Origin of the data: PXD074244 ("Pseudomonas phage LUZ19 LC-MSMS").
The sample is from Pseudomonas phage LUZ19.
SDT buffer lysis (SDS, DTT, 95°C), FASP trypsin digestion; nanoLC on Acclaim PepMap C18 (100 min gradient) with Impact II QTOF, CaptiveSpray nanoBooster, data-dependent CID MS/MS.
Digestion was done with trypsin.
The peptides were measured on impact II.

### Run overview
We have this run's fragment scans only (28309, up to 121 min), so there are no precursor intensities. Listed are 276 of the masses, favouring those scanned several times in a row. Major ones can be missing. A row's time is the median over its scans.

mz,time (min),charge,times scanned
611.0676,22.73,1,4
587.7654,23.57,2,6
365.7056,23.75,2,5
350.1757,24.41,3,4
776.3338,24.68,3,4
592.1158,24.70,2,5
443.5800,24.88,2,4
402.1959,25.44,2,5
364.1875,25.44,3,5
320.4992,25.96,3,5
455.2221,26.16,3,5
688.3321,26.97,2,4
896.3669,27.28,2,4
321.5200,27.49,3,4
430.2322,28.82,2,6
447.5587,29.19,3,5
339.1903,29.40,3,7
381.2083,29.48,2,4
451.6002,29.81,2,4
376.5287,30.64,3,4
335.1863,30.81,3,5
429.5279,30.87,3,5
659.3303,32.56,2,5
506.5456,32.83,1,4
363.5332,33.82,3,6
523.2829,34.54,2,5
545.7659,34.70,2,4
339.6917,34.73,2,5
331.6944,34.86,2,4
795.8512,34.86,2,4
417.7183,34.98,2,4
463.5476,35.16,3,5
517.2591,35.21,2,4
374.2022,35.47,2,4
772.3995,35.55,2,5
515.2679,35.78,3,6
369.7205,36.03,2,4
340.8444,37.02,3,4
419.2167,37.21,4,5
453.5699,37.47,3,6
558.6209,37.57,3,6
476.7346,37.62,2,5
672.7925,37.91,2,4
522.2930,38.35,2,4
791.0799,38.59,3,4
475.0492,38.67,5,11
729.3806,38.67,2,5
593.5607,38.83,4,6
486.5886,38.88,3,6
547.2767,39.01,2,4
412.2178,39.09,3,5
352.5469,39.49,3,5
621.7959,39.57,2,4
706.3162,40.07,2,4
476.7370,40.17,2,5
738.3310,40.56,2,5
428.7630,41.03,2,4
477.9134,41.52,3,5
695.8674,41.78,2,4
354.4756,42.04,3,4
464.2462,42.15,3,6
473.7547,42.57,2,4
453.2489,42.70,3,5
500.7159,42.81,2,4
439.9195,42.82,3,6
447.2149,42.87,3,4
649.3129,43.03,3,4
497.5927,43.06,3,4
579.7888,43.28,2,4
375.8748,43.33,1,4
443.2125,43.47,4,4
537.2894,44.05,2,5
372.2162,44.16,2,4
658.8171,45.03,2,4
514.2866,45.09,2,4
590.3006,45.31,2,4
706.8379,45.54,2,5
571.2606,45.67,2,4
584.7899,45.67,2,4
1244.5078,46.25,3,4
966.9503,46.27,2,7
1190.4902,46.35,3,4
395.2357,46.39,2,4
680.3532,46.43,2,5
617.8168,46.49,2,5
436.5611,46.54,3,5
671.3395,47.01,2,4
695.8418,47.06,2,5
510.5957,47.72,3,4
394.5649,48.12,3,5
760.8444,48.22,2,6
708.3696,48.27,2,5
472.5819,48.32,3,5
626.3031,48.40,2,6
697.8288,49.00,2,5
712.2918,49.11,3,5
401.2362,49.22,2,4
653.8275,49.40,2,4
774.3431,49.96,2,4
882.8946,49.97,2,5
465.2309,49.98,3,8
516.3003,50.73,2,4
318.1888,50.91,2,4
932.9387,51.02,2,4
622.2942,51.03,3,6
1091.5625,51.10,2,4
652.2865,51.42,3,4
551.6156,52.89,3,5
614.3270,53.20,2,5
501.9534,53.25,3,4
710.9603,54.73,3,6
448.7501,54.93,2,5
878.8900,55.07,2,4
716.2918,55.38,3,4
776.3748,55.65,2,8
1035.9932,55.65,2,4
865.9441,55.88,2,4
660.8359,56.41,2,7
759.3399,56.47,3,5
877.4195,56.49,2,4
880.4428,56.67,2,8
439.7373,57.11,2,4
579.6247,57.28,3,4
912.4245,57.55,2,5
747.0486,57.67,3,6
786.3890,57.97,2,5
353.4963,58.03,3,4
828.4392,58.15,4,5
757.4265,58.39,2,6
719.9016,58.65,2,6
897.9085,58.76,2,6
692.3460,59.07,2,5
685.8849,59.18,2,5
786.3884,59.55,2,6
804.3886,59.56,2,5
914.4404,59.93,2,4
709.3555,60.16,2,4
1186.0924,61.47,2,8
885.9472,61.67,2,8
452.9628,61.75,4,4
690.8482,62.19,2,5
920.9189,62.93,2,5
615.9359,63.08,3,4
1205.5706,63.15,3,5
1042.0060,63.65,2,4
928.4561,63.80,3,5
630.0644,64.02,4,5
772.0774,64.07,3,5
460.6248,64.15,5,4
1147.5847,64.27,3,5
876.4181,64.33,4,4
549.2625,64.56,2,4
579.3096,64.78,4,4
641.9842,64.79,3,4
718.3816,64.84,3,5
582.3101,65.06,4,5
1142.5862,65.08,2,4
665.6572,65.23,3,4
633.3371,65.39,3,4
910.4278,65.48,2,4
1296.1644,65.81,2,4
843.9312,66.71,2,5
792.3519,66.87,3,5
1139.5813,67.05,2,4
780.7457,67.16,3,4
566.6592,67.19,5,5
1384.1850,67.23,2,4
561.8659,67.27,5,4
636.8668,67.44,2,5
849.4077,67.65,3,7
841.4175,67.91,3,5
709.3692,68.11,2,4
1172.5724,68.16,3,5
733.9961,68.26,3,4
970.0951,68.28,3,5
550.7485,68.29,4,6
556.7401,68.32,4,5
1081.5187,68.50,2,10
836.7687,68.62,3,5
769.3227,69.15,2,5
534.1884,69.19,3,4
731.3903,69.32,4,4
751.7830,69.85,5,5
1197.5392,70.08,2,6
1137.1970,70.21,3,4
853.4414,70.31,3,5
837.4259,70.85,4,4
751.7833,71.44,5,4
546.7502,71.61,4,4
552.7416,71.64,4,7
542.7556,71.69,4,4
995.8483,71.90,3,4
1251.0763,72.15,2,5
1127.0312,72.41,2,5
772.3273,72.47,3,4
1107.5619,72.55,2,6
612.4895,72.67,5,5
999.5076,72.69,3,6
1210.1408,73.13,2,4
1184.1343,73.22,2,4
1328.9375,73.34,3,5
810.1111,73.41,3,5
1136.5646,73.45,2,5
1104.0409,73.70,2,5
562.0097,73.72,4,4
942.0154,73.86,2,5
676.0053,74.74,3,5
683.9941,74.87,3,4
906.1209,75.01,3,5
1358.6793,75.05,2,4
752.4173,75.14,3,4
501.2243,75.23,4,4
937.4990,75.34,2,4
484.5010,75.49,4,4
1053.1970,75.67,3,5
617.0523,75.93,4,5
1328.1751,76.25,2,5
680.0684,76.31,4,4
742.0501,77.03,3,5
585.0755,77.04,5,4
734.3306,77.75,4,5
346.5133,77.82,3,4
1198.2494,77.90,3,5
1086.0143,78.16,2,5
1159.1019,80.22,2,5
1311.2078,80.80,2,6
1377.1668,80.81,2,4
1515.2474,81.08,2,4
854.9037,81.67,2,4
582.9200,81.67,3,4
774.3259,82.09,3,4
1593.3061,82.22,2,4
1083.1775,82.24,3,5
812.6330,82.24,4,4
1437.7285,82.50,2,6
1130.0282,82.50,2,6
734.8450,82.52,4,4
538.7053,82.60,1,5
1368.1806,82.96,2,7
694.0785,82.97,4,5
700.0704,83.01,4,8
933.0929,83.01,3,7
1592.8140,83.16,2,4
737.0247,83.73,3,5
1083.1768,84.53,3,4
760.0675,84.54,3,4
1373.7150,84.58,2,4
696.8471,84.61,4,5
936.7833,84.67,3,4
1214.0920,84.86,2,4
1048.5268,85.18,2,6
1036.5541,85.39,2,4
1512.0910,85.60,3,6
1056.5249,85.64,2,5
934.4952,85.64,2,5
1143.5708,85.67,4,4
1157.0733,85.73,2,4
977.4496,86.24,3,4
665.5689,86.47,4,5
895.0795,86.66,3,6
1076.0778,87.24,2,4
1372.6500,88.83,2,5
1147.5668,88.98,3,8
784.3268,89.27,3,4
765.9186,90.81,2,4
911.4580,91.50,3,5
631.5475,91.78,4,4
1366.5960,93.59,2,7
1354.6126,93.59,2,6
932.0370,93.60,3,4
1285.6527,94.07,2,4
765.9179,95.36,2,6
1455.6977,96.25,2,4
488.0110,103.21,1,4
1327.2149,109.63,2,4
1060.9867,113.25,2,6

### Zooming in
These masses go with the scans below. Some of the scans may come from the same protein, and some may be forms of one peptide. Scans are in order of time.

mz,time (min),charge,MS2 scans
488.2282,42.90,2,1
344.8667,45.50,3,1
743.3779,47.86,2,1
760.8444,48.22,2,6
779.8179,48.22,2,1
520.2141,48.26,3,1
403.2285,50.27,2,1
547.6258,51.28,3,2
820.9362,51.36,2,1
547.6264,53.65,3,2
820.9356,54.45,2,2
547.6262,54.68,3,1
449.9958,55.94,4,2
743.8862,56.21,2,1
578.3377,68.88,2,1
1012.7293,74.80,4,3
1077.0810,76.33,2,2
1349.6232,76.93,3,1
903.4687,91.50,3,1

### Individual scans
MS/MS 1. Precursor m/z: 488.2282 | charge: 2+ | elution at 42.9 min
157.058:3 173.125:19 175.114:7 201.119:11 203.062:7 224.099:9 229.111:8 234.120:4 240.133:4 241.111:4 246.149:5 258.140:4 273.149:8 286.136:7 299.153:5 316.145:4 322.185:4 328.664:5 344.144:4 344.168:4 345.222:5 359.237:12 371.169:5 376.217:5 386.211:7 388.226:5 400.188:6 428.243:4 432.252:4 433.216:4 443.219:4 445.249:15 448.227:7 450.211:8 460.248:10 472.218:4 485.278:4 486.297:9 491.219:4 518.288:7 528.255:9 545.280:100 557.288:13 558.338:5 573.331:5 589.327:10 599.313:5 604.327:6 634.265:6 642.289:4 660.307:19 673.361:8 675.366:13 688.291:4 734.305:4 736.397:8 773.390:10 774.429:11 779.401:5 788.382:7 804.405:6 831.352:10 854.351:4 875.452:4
Matched peaks: y3 at 448.23 | y4 at 545.28 | y5 at 660.31 | y6 at 773.39 | b3 at 316.15 | y2-NH3 at 344.17 | y4-NH3 at 528.26 | y5-H2O at 642.29 | int(DID) at 344.14 | int(PSW) at 371.17
Likeliest peptide: SDIDPSWR (confidence 98%)

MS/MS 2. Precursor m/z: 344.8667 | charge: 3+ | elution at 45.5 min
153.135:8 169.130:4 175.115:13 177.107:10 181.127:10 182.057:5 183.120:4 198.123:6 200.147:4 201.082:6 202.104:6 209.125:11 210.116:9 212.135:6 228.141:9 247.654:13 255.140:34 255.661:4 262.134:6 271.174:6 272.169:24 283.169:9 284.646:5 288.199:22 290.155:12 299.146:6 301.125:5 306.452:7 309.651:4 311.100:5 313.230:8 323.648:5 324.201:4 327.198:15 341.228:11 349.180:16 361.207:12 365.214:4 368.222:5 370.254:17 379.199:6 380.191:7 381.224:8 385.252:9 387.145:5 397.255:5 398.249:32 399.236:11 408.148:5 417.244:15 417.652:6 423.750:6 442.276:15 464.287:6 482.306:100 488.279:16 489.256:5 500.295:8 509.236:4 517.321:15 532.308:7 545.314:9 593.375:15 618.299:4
Matched peaks: y1 at 175.12 | y2 at 288.20 | y3 at 417.24 | y3^2 at 209.13 | y4 at 488.28 | b2 at 228.14 | b3 at 341.23 | b4 at 398.25 | b5 at 545.31 | y2-NH3 at 271.17 | y3-H2O at 399.24 | b3-NH3 at 324.20 | b4-NH3 at 381.22 | a2 at 200.15 | a3 at 313.23 | a4 at 370.25 | a5 at 517.32
Likeliest peptide: RALGFAEIR (confidence 99%)

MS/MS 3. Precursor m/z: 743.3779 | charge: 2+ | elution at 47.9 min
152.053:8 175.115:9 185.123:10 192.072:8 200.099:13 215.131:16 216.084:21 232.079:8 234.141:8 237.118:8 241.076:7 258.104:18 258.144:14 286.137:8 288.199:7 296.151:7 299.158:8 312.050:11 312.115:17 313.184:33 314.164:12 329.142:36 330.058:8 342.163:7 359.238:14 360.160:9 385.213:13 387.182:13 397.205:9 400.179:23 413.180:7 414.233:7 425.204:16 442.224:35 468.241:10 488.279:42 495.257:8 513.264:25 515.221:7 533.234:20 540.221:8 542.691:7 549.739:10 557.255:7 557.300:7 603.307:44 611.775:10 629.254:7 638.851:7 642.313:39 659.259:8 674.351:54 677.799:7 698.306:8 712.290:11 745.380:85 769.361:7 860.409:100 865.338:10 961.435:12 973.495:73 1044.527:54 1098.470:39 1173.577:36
Matched peaks: y1 at 175.12 | y2 at 288.20 | y3 at 359.24 | y4 at 488.28 | y5 at 603.31 | y6 at 674.35 | y7 at 745.38 | y8 at 860.41 | y9 at 973.50 | y10 at 1044.53 | y11 at 1173.58 | b3 at 313.18 | b4 at 442.22 | b5 at 513.26 | y12-H2O^2 at 642.31 | b4-NH3 at 425.20 | b5-H2O at 495.26 | a4 at 414.23 | int(AQE) at 329.14 | int(AQEA) at 400.18
Likeliest peptide: LAQEALDAAN(deam)EALR (confidence 99%)

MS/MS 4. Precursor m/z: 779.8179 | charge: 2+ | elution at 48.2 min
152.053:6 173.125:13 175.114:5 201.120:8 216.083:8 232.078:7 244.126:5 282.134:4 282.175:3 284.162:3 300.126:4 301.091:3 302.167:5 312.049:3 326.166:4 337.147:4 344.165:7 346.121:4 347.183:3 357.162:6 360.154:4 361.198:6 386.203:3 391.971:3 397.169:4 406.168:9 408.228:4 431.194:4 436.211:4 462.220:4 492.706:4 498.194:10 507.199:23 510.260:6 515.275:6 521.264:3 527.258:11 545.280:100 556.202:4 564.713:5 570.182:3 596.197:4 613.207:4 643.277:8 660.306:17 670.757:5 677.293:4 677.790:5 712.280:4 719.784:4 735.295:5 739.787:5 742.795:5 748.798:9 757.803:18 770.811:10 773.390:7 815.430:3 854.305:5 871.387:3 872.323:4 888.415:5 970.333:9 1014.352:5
Matched peaks: none
Likeliest peptide: no reliable match

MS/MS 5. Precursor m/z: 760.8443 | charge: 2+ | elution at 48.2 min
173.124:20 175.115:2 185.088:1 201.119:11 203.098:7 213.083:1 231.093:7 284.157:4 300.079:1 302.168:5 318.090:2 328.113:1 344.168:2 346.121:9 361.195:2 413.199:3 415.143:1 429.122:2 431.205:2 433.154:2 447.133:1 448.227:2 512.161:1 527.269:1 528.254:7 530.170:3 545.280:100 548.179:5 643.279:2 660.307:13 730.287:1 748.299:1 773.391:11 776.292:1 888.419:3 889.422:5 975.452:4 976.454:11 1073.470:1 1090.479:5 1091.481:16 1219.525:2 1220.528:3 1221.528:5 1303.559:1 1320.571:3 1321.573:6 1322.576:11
Against scan 1, the neutral mass is about 545.23 Da heavier. Recurring here: scan 1's y3, y4, y5 and y6.
Matched peaks: y2 at 361.20 | y3 at 448.23 | y4 at 545.28 | y5 at 660.31 | y6 at 773.39 | y7 at 888.42 | y8 at 975.45 | y9 at 1090.48 | y10 at 1219.53 | y11 at 1320.57 | b3 at 302.17 | b4 at 431.21 | b7 at 748.30 | b10 at 1073.47 | y2-NH3 at 344.17 | y4-H2O at 527.27 | y4-NH3 at 528.25 | y5-NH3 at 643.28 | y11-NH3 at 1303.56 | b3-H2O at 284.16 | b4-H2O at 413.20 | b7-H2O at 730.29 | int(DSD-H2O) at 300.08 | int(DSD) at 318.09 | int(TED-H2O) at 328.11 | int(TED) at 346.12 | int(TEDS) at 433.15 | int(EDSD) at 447.13
Likeliest peptide: TVTEDSDIDPSWR (confidence 99%)

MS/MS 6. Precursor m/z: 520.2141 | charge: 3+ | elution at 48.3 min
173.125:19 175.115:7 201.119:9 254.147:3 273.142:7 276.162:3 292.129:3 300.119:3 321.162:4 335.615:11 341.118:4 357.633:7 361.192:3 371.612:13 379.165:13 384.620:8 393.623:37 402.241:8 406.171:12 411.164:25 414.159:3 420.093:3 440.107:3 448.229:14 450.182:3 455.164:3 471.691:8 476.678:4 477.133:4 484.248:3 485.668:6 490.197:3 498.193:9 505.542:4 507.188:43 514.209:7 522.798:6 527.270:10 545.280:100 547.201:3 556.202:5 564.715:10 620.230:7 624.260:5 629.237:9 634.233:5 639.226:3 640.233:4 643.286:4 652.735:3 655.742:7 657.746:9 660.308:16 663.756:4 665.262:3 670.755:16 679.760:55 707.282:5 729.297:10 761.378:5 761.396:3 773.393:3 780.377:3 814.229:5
Relative to scan 5, the neutral mass is about 37.95 Da heavier. Shared peaks include scan 5's y3, y4, y5 and y6.
Matched peaks: y3 at 448.23 | y4 at 545.28 | y4^2 at 273.14 | y5 at 660.31 | y6 at 773.39 | y9^2 at 564.72 | y10^2 at 629.24 | y11^2 at 679.76 | y12^2 at 729.30 | y4-H2O at 527.27 | y5-NH3 at 643.29 | y9-NH3^2 at 556.20 | y10-H2O^2 at 620.23 | y11-H2O^2 at 670.76 | precursor-H2O^3 at 514.21 | int(DPS) at 300.12
Likeliest peptide: TVTEDSDIDPSWR plus a calcium ion in place of two protons (+37.947 Da), site not determined (confidence 90%)

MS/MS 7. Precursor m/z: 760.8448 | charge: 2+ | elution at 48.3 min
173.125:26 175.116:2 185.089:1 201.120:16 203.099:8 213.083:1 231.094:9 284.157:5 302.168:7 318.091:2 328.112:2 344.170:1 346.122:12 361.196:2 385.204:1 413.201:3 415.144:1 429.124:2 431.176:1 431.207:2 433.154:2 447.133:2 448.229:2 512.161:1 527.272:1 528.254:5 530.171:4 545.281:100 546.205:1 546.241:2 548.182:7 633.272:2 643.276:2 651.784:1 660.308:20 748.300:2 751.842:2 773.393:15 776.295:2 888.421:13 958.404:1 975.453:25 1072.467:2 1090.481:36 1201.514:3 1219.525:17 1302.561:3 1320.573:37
Same precursor as scan 5 and at about the same time. The peaks in common include scan 5's y4, y5, y6, y7, y8, y9, y10 and y11.
Matched peaks: y1 at 175.12 | y2 at 361.20 | y3 at 448.23 | y4 at 545.28 | y5 at 660.31 | y6 at 773.39 | y7 at 888.42 | y8 at 975.45 | y9 at 1090.48 | y10 at 1219.53 | y11 at 1320.57 | b2 at 201.12 | b3 at 302.17 | b4 at 431.21 | b5 at 546.24 | b6 at 633.27 | b7 at 748.30 | y2-NH3 at 344.17 | y4-H2O at 527.27 | y4-NH3 at 528.25 | y5-NH3 at 643.28 | y9-H2O at 1072.47 | y10-H2O at 1201.51 | y11-H2O at 1302.56 | y11-H2O^2 at 651.78 | b3-H2O at 284.16 | b4-H2O at 413.20 | b9-H2O at 958.40 | precursor-H2O^2 at 751.84 | int(DSD) at 318.09 | int(TED-H2O) at 328.11 | int(TED) at 346.12 | int(DSDI) at 431.18 | int(TEDS) at 433.15 | int(EDSD) at 447.13
Likeliest peptide: TVTEDSDIDPSWR (confidence 99%)

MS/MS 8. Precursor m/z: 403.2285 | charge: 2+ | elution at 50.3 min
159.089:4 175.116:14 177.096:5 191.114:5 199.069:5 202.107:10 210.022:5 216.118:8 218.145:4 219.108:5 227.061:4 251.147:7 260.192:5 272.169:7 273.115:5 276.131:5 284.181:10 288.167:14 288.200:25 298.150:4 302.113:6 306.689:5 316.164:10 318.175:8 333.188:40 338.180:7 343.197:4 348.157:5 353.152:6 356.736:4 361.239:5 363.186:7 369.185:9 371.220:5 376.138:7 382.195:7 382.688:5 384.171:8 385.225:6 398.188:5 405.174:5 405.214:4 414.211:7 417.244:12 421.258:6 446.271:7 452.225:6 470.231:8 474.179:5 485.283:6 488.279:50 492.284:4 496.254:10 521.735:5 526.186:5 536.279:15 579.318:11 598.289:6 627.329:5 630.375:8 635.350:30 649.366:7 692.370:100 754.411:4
Against scan 2, this peptide measures about 227.14 Da lighter. The peaks in common include that scan's y1, y2, y3 and y4. Moved by the same mass: that scan's b5 to 318.18 (b3 here).
Matched peaks: y1 at 175.12 | y2 at 288.20 | y3 at 417.24 | y4 at 488.28 | y5 at 635.35 | y6 at 692.37 | b3 at 318.18 | y6-NH3^2 at 338.18 | int(GFA) at 276.13 | int(GFAE) at 405.17
Likeliest peptide: LGFAEIR (confidence 99%)

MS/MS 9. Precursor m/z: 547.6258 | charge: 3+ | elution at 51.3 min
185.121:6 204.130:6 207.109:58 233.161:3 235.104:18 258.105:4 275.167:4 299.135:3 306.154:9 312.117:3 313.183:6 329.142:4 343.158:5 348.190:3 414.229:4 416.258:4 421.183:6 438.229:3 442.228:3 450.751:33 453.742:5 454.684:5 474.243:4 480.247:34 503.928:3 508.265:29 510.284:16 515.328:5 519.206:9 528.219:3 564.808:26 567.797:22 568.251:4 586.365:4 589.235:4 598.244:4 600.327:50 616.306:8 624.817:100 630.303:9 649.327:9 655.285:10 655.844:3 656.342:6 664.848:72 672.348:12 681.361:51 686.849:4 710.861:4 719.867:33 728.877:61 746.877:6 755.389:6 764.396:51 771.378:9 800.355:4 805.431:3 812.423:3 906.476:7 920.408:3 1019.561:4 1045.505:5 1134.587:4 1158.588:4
Matched peaks: y8^2 at 450.75 | y9^2 at 508.27 | y10^2 at 564.81 | y11^2 at 600.33 | y12^2 at 664.85 | y13^2 at 728.88 | y14^2 at 764.40 | b3 at 313.18 | b4 at 442.23 | y12-H2O^2 at 655.84 | y13-H2O^2 at 719.87 | y14-H2O^2 at 755.39 | int(QE) at 258.11 | int(AQE) at 329.14
Likeliest peptide: LAQEALDAANEALRR (confidence 99%)

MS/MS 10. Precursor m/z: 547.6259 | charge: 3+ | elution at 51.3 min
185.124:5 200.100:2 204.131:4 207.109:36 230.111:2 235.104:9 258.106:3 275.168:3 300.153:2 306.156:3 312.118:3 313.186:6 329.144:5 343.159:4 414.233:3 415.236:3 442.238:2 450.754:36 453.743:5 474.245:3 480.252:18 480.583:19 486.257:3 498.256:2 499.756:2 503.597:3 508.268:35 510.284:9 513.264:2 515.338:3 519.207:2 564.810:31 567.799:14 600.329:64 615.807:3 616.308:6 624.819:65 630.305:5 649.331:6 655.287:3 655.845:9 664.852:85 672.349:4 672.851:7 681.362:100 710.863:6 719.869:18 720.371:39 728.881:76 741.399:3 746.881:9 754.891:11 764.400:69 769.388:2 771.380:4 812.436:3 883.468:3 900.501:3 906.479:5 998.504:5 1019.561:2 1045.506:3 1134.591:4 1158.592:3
Same precursor as scan 9 and at about the same time. The peaks in common include that scan's b3, y8^2, y9^2, y10^2, y11^2, y12^2, y13^2 and y14^2.
Matched peaks: y4 at 515.34 | y7^2 at 415.24 | y8 at 900.50 | y8^2 at 450.75 | y9^2 at 508.27 | y10^2 at 564.81 | y11^2 at 600.33 | y12^2 at 664.85 | y13^2 at 728.88 | y13^3 at 486.26 | y14^2 at 764.40 | b3 at 313.19 | b5 at 513.26 | y6-NH3 at 741.40 | y7-NH3 at 812.44 | y9-NH3 at 998.50 | y9-NH3^2 at 499.76 | y12-H2O^2 at 655.85 | y13-H2O^2 at 719.87 | y13-NH3^2 at 720.37 | int(ALD) at 300.15 | int(AQE) at 329.14
Likeliest peptide: LAQEALDAANEALRR (confidence 99%)

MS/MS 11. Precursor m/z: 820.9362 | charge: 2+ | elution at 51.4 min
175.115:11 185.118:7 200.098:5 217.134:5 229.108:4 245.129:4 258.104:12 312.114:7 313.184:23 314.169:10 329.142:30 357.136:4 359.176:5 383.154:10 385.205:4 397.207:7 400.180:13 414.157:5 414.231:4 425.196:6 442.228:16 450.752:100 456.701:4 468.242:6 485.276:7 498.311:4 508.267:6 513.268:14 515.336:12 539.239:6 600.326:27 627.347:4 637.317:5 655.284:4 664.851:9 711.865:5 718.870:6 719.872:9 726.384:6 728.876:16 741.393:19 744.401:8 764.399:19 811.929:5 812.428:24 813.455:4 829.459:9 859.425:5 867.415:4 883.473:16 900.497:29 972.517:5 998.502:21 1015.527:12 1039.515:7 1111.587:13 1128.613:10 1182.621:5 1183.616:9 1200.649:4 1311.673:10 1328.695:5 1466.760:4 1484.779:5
The same neutral mass as scan 10, at another charge and at about the same time. Shared peaks include that scan's y4, y8, y8^2, y9^2, y11^2, y12^2, y13^2 and y14^2.
Matched peaks: y4 at 515.34 | y7 at 829.46 | y8 at 900.50 | y8^2 at 450.75 | y9 at 1015.53 | y9^2 at 508.27 | y10 at 1128.61 | y11^2 at 600.33 | y12 at 1328.70 | y12^2 at 664.85 | y13^2 at 728.88 | y14^2 at 764.40 | b3 at 313.18 | b4 at 442.23 | b5 at 513.27 | b8 at 812.43 | b14 at 1466.76 | y4-NH3 at 498.31 | y5-NH3 at 627.35 | y6-NH3 at 741.39 | y8-NH3 at 883.47 | y9-NH3 at 998.50 | y10-NH3 at 1111.59 | y11-NH3 at 1182.62 | y12-NH3 at 1311.67 | y13-H2O^2 at 719.87 | b4-NH3 at 425.20 | a4 at 414.23 | precursor-H2O^2 at 811.93 | int(EAL) at 314.17 | int(AQEA) at 400.18
Likeliest peptide: LAQEALDAANEALRR (confidence 99%)

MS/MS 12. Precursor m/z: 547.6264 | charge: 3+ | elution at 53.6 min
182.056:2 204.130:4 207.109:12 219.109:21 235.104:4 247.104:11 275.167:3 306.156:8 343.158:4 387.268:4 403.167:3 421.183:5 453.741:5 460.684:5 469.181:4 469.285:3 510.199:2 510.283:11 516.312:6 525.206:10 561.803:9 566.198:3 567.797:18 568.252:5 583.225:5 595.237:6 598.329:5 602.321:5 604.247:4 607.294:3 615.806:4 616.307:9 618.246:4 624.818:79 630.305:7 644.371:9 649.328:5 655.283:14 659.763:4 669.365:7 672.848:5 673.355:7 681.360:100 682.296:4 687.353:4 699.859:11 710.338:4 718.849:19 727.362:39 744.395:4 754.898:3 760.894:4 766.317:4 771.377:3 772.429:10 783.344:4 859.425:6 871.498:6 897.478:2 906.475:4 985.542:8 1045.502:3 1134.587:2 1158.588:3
Matched peaks: y5 at 602.32 | y6 at 673.36 | y7 at 744.40 | y8 at 859.43 | b4 at 469.29 | b5 at 598.33 | b6 at 669.37 | b8 at 897.48 | y7-NH3 at 727.36
Likeliest peptide: RLAQEALDAANEALR (confidence 90%)

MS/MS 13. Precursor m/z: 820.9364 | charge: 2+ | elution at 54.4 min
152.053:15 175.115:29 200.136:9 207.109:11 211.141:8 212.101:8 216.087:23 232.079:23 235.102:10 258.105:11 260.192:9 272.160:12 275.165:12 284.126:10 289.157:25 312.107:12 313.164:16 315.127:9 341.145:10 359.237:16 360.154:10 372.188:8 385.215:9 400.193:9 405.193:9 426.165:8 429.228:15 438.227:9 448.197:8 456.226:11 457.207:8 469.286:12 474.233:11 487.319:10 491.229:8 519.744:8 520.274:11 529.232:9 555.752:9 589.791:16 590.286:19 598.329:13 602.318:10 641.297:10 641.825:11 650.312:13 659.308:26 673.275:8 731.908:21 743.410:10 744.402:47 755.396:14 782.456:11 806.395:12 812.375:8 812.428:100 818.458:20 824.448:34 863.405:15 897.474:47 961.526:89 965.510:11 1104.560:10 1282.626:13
The same neutral mass as scan 12, at another charge. Shared peaks include scan 12's b4, b5, b8, y5 and y7.
Matched peaks: y1 at 175.12 | y3 at 359.24 | y5 at 602.32 | y7 at 744.40 | b4 at 469.29 | b5 at 598.33 | b7 at 782.46 | b8 at 897.47 | b10^2 at 520.27 | b12 at 1282.63 | b12^2 at 641.83 | precursor-NH3^2 at 812.43 | int(ANE) at 315.13
Likeliest peptide: RLAQEALDAANEALR (confidence 90%)

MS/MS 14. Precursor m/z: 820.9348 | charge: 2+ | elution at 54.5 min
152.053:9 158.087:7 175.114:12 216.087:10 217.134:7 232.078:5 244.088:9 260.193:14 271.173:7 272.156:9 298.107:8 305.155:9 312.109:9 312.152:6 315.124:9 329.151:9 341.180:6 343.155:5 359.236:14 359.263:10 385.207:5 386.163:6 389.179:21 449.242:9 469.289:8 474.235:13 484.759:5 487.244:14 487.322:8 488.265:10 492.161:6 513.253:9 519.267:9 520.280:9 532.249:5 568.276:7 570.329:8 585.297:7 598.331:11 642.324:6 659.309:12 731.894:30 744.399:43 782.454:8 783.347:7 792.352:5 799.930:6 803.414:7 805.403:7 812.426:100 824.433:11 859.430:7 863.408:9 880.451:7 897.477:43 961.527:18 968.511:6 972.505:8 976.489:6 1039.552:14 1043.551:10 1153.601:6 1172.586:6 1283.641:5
Same neutral mass as scan 12, in a different charge state. Shared peaks include scan 12's b4, b5, b8, y7 and y8.
Matched peaks: y3 at 359.24 | y7 at 744.40 | y8 at 859.43 | y9 at 972.51 | y10 at 1043.55 | y11 at 1172.59 | b4 at 469.29 | b5 at 598.33 | b7 at 782.45 | b8 at 897.48 | b8^2 at 449.24 | b9 at 968.51 | b9^2 at 484.76 | b10 at 1039.55 | b10^2 at 520.28 | b11 at 1153.60 | y2-NH3 at 271.17 | y5-NH3 at 585.30 | y12-NH3 at 1283.64 | y12-NH3^2 at 642.32 | b8-NH3 at 880.45 | precursor-NH3^2 at 812.43
Likeliest peptide: RLAQEALDAANEALR (confidence 99%)

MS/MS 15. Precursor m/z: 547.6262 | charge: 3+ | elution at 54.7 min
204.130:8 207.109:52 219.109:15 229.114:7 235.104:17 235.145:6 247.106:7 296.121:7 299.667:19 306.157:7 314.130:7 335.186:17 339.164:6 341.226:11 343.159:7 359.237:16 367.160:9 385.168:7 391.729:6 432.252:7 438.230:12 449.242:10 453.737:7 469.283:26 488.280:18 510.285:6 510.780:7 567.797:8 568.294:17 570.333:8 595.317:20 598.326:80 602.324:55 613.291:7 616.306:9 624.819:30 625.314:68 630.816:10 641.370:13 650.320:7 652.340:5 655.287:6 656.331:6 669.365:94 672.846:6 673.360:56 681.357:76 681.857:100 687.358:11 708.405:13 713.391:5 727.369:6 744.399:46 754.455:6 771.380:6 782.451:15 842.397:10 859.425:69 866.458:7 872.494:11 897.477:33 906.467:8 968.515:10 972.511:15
The same precursor as scan 12. Recurring here: that scan's b4, b5, b6, b8, y5, y6, y7 and y8.
Matched peaks: y3 at 359.24 | y4 at 488.28 | y5 at 602.32 | y6 at 673.36 | y7 at 744.40 | y8 at 859.43 | y9 at 972.51 | b3 at 341.23 | b4 at 469.28 | b4^2 at 235.15 | b5 at 598.33 | b5^2 at 299.67 | b6 at 669.37 | b6^2 at 335.19 | b7 at 782.45 | b7^2 at 391.73 | b8 at 897.48 | b8^2 at 449.24 | b9 at 968.52 | y6-NH3 at 656.33 | y7-NH3 at 727.37 | y8-NH3 at 842.40 | b6-NH3 at 652.34 | b11-H2O^2 at 568.29 | a5 at 570.33 | a6 at 641.37 | a7 at 754.46
Likeliest peptide: RLAQEALDAANEALR (confidence 99%)

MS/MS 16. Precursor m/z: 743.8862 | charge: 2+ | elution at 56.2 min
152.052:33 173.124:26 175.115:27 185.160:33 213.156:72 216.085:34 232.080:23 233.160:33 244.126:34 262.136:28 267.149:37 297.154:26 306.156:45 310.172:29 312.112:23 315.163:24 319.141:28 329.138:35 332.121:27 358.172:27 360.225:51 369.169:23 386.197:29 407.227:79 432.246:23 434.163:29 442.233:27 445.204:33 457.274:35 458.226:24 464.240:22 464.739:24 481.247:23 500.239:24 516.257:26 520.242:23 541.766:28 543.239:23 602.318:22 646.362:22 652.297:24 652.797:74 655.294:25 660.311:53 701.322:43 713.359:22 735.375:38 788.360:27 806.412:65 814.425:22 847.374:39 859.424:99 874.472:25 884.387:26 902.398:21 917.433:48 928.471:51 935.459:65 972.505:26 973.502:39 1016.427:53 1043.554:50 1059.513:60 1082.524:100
Matched peaks: y5 at 602.32 | y8 at 859.42 | y9 at 972.51 | y10 at 1043.55 | b4 at 442.23 | y9 iso1 at 973.50
Likeliest peptide: LAQEALDAANEALR at M+2 (confidence 65%)

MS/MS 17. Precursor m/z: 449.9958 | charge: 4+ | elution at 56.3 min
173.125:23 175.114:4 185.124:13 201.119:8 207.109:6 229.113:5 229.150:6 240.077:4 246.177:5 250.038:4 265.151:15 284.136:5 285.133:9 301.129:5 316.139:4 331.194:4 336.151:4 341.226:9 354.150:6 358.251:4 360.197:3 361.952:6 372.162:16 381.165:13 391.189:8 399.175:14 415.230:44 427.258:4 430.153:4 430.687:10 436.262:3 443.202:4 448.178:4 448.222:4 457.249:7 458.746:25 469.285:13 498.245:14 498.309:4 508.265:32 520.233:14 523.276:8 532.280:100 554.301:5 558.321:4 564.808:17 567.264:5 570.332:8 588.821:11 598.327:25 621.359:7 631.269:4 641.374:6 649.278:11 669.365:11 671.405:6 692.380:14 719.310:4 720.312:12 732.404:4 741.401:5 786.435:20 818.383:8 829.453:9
Against scan 11, this peptide measures about 156.10 Da heavier. The peaks in common include scan 11's y7 and y9^2. Moved by the same mass: that scan's b3 to 469.29 (b4 here), b4 to 598.33 (b5 here), b5 to 669.37 (b6 here).
Matched peaks: y7 at 829.45 | y7^2 at 415.23 | y9^2 at 508.27 | y10^2 at 564.81 | b3 at 341.23 | b4 at 469.29 | b5 at 598.33 | b6 at 669.37 | y4-NH3 at 498.31 | y6-NH3 at 741.40 | a5 at 570.33
Likeliest peptide: RLAQEALDAANEALRR (confidence 90%)

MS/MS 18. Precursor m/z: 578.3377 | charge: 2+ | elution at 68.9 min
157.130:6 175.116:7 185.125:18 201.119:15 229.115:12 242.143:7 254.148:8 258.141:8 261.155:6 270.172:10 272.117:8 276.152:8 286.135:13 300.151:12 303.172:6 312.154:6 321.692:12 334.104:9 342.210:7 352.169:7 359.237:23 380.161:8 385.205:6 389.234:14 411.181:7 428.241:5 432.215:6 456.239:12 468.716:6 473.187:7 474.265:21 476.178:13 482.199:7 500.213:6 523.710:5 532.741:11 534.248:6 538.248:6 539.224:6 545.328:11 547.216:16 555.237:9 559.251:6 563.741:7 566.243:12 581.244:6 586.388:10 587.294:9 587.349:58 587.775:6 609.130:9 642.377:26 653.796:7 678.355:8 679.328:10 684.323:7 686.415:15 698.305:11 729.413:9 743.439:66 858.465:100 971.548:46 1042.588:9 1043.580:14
Matched peaks: y1 at 175.12 | y3 at 359.24 | y4 at 474.27 | y5 at 587.35 | y6 at 686.42 | y7 at 743.44 | y8 at 858.47 | y9 at 971.55 | y10 at 1042.59 | b2 at 185.13 | y3-NH3 at 342.21 | a2 at 157.13 | int(LD) at 229.12 | int(LDGV) at 385.21
Likeliest peptide: LALDGVLDAIR (confidence 99%)

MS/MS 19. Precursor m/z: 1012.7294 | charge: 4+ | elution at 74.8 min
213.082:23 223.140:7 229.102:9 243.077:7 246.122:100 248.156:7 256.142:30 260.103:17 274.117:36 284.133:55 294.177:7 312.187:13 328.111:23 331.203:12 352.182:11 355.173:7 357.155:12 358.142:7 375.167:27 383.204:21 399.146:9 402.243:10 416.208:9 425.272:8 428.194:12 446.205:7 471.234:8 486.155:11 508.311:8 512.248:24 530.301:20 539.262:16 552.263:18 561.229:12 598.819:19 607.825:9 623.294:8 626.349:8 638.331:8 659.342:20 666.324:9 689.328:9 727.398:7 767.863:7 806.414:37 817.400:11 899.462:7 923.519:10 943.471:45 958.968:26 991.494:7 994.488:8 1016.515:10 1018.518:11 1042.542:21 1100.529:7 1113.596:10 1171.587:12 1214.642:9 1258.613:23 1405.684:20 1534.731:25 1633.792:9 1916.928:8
Matched peaks: y3 at 331.20 | y4 at 402.24 | y5 at 530.30 | y6 at 659.34 | y7 at 806.41 | y8 at 943.47 | y9 at 1042.54 | y10 at 1171.59 | y11 at 1258.61 | y12 at 1405.68 | y13 at 1534.73 | y13^2 at 767.86 | y13^3 at 512.25 | y14 at 1633.79 | y14^2 at 817.40 | y16 at 1916.93 | y16^2 at 958.97 | y17^2 at 994.49 | y19^2 at 1100.53 | b2 at 274.12 | b3 at 375.17 | b4 at 446.21 | b5 at 561.23 | b6 at 689.33 | b8 at 899.46 | b10 at 1113.60 | b11 at 1214.64 | b11^2 at 607.83 | b3-H2O at 357.16 | b4-H2O at 428.19 | b11-H2O^2 at 598.82 | a2 at 246.12 | int(DPD) at 328.11 | int(APW) at 355.17 | int(PWV) at 383.20 | int(PLTL) at 425.27 | int(PDAPWV) at 666.32
Likeliest peptide: C(cam)ITADKPLTLTMQMEDPDAPWVEFSEVHFEQAGVR (confidence 99%)

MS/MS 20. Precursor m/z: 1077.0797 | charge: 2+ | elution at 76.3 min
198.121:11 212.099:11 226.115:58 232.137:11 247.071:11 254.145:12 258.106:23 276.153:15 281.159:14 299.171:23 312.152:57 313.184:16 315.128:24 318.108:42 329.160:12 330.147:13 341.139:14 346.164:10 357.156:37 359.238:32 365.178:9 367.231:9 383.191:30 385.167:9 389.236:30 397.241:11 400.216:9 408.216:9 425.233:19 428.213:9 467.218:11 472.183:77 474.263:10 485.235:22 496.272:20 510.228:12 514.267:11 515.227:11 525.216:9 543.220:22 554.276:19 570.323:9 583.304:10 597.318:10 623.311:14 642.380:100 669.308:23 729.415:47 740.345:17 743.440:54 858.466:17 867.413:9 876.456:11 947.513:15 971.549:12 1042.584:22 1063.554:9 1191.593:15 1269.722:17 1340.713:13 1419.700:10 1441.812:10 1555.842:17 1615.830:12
Relative to scan 18, this peptide measures about 997.48 Da heavier. Recurring here: that scan's y3, y4, y7, y8, y9 and y10.
Matched peaks: y3 at 359.24 | y4 at 474.26 | y7 at 743.44 | y8 at 858.47 | y9 at 971.55 | y10 at 1042.58 | y12 at 1269.72 | y14 at 1441.81 | y15 at 1555.84 | b3 at 299.17 | b4 at 428.21 | b5 at 485.24 | y5-NH3 at 570.32 | b3-H2O at 281.16 | b5-H2O at 467.22 | b9-NH3 at 867.41 | a4 at 400.22 | int(QEG) at 315.13
Likeliest peptide: AVQEGINTANLALDGVLDAIR (confidence 99%)

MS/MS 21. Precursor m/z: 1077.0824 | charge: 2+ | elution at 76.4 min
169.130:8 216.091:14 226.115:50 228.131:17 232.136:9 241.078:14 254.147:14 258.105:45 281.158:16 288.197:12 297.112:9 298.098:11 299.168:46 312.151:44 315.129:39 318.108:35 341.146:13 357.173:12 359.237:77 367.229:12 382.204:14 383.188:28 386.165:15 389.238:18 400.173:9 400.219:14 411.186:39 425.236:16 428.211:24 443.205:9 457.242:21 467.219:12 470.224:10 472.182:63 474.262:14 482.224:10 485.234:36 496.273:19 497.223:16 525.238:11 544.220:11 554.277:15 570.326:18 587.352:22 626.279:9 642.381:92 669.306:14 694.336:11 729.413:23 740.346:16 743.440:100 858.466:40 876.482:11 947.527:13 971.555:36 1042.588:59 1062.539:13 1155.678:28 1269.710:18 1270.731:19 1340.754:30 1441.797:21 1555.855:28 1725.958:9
Same precursor as scan 20 and at about the same time. The peaks in common include scan 20's y4, y7, y8, y9, y10, y12, y14 and y15.
Matched peaks: y3 at 359.24 | y4 at 474.26 | y5 at 587.35 | y7 at 743.44 | y8 at 858.47 | y9 at 971.56 | y10 at 1042.59 | y11 at 1155.68 | y12 at 1269.71 | y13 at 1340.75 | y14 at 1441.80 | y15 at 1555.86 | y17 at 1725.96 | b3 at 299.17 | b4 at 428.21 | b5 at 485.23 | y4-NH3 at 457.24 | y5-NH3 at 570.33 | b3-H2O at 281.16 | b4-NH3 at 411.19 | b5-H2O at 467.22 | a4 at 400.22 | int(QEG) at 315.13 | int(VQE) at 357.17
Likeliest peptide: AVQEGINTANLALDGVLDAIR (confidence 99%)

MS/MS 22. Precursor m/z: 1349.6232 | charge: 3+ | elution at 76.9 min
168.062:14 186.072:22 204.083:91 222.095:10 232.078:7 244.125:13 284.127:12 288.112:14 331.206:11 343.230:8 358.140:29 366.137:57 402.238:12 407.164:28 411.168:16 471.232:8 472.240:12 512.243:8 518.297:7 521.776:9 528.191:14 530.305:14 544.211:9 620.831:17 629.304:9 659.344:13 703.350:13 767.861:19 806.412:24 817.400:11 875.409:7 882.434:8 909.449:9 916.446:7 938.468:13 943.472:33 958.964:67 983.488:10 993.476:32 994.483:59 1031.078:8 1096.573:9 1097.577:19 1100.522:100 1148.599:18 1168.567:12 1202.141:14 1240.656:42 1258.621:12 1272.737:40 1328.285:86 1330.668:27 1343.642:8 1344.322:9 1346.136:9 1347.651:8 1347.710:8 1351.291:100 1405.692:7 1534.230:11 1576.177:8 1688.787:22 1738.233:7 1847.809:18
Matched peaks: y3 at 331.21 | y5 at 530.31 | y6 at 659.34 | y7 at 806.41 | y8 at 943.47 | y8^2 at 472.24 | y9^2 at 521.78 | y11 at 1258.62 | y12 at 1405.69 | y12^2 at 703.35 | y13^2 at 767.86 | y14^2 at 817.40 | y16^2 at 958.96 | y17^2 at 994.48 | y19^2 at 1100.52 | b3 at 358.14 | b5 at 544.21 | b8 at 882.43 | b9 at 983.49 | b10 at 1096.57 | b16 at 1847.81 | b4-H2O at 411.17 | precursor-CH4SO^3 at 1328.29 | precursor-H2O^3 at 1343.64
Likeliest peptide: C(pyrocam)ITADKPLTLTM(ox)QMEDPDAPWVEFSEVHFEQAGVR (confidence 45%); or C(pyrocam)ITADKPLTLTMQM(ox)EDPDAPWVEFSEVHFEQAGVR (confidence 30%)
Too few site-determining ions to place the modification firmly.

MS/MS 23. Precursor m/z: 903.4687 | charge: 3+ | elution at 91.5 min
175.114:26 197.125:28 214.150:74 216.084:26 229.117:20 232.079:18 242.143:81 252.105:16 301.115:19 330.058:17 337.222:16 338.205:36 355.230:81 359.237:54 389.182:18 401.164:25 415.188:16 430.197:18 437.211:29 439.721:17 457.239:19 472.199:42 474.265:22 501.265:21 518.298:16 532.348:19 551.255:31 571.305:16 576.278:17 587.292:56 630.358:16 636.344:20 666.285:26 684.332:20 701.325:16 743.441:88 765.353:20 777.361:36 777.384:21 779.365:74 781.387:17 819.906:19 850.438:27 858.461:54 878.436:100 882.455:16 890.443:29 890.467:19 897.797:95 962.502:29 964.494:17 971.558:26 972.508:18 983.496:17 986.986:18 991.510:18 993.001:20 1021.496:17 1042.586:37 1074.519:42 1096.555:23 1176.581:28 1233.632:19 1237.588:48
Matched peaks: y3 at 359.24 | y4 at 474.27 | y7 at 743.44 | y8 at 858.46 | y9 at 971.56 | y10 at 1042.59 | b3 at 355.23 | b4 at 518.30 | y4-NH3 at 457.24 | b3-H2O at 337.22 | b3-NH3 at 338.21 | b4-NH3 at 501.27 | precursor-NH3^3 at 897.80
Likeliest peptide: QLLYAVQEGINTANLALDGVLDAIR and a potassium ion in place of a proton (+37.956 Da), position not fixed by the fragments (confidence 40%)

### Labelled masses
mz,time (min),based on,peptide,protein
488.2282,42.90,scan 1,SDIDPSWR,gp38
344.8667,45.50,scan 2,RALGFAEIR,gp38
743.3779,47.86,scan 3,LAQEALDAAN(deam)EALR,gp38
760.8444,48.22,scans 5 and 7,TVTEDSDIDPSWR,gp38
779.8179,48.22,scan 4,unlabelled,-
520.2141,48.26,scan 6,TVTEDSDIDPSWR + a calcium ion in place of two protons (+37.947 Da) (site open),gp38
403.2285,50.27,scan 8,LGFAEIR,gp38
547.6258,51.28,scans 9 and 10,LAQEALDAANEALRR,gp38
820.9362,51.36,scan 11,LAQEALDAANEALRR,gp38
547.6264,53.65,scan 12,RLAQEALDAANEALR,gp38
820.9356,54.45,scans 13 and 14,RLAQEALDAANEALR,gp38
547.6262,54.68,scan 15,RLAQEALDAANEALR,gp38
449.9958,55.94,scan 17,RLAQEALDAANEALRR,gp38
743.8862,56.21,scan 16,LAQEALDAANEALR at M+2 (uncertain),"gp38, if the peptide is right"
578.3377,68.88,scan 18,LALDGVLDAIR,gp38
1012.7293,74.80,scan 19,C(cam)ITADKPLTLTMQMEDPDAPWVEFSEVHFEQAGVR,gp38
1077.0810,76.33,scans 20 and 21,AVQEGINTANLALDGVLDAIR,gp38
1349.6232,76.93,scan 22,C(pyrocam)ITADKPLTLTM(ox)QMEDPDAPWVEFSEVHFEQAGVR (only a guess),"gp38, if the peptide is right"
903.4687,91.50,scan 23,QLLYAVQEGINTANLALDGVLDAIR with a potassium ion in place of a proton (+37.956 Da); the site is not settled (only a guess),"gp38, if the peptide is right"

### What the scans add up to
- Scans 1, 2, 3, 5, 6, 7, 8, 9, 10, 11, 12, 13, 14, 15, 17, 18, 19, 20 and 21: 11 peptides of Phage particle protein (gp38, A9J7C7). These scans cover residues 100-120, 127-163 and 169-203 of its 251 residues. Scans 16, 22 and 23 may belong here too.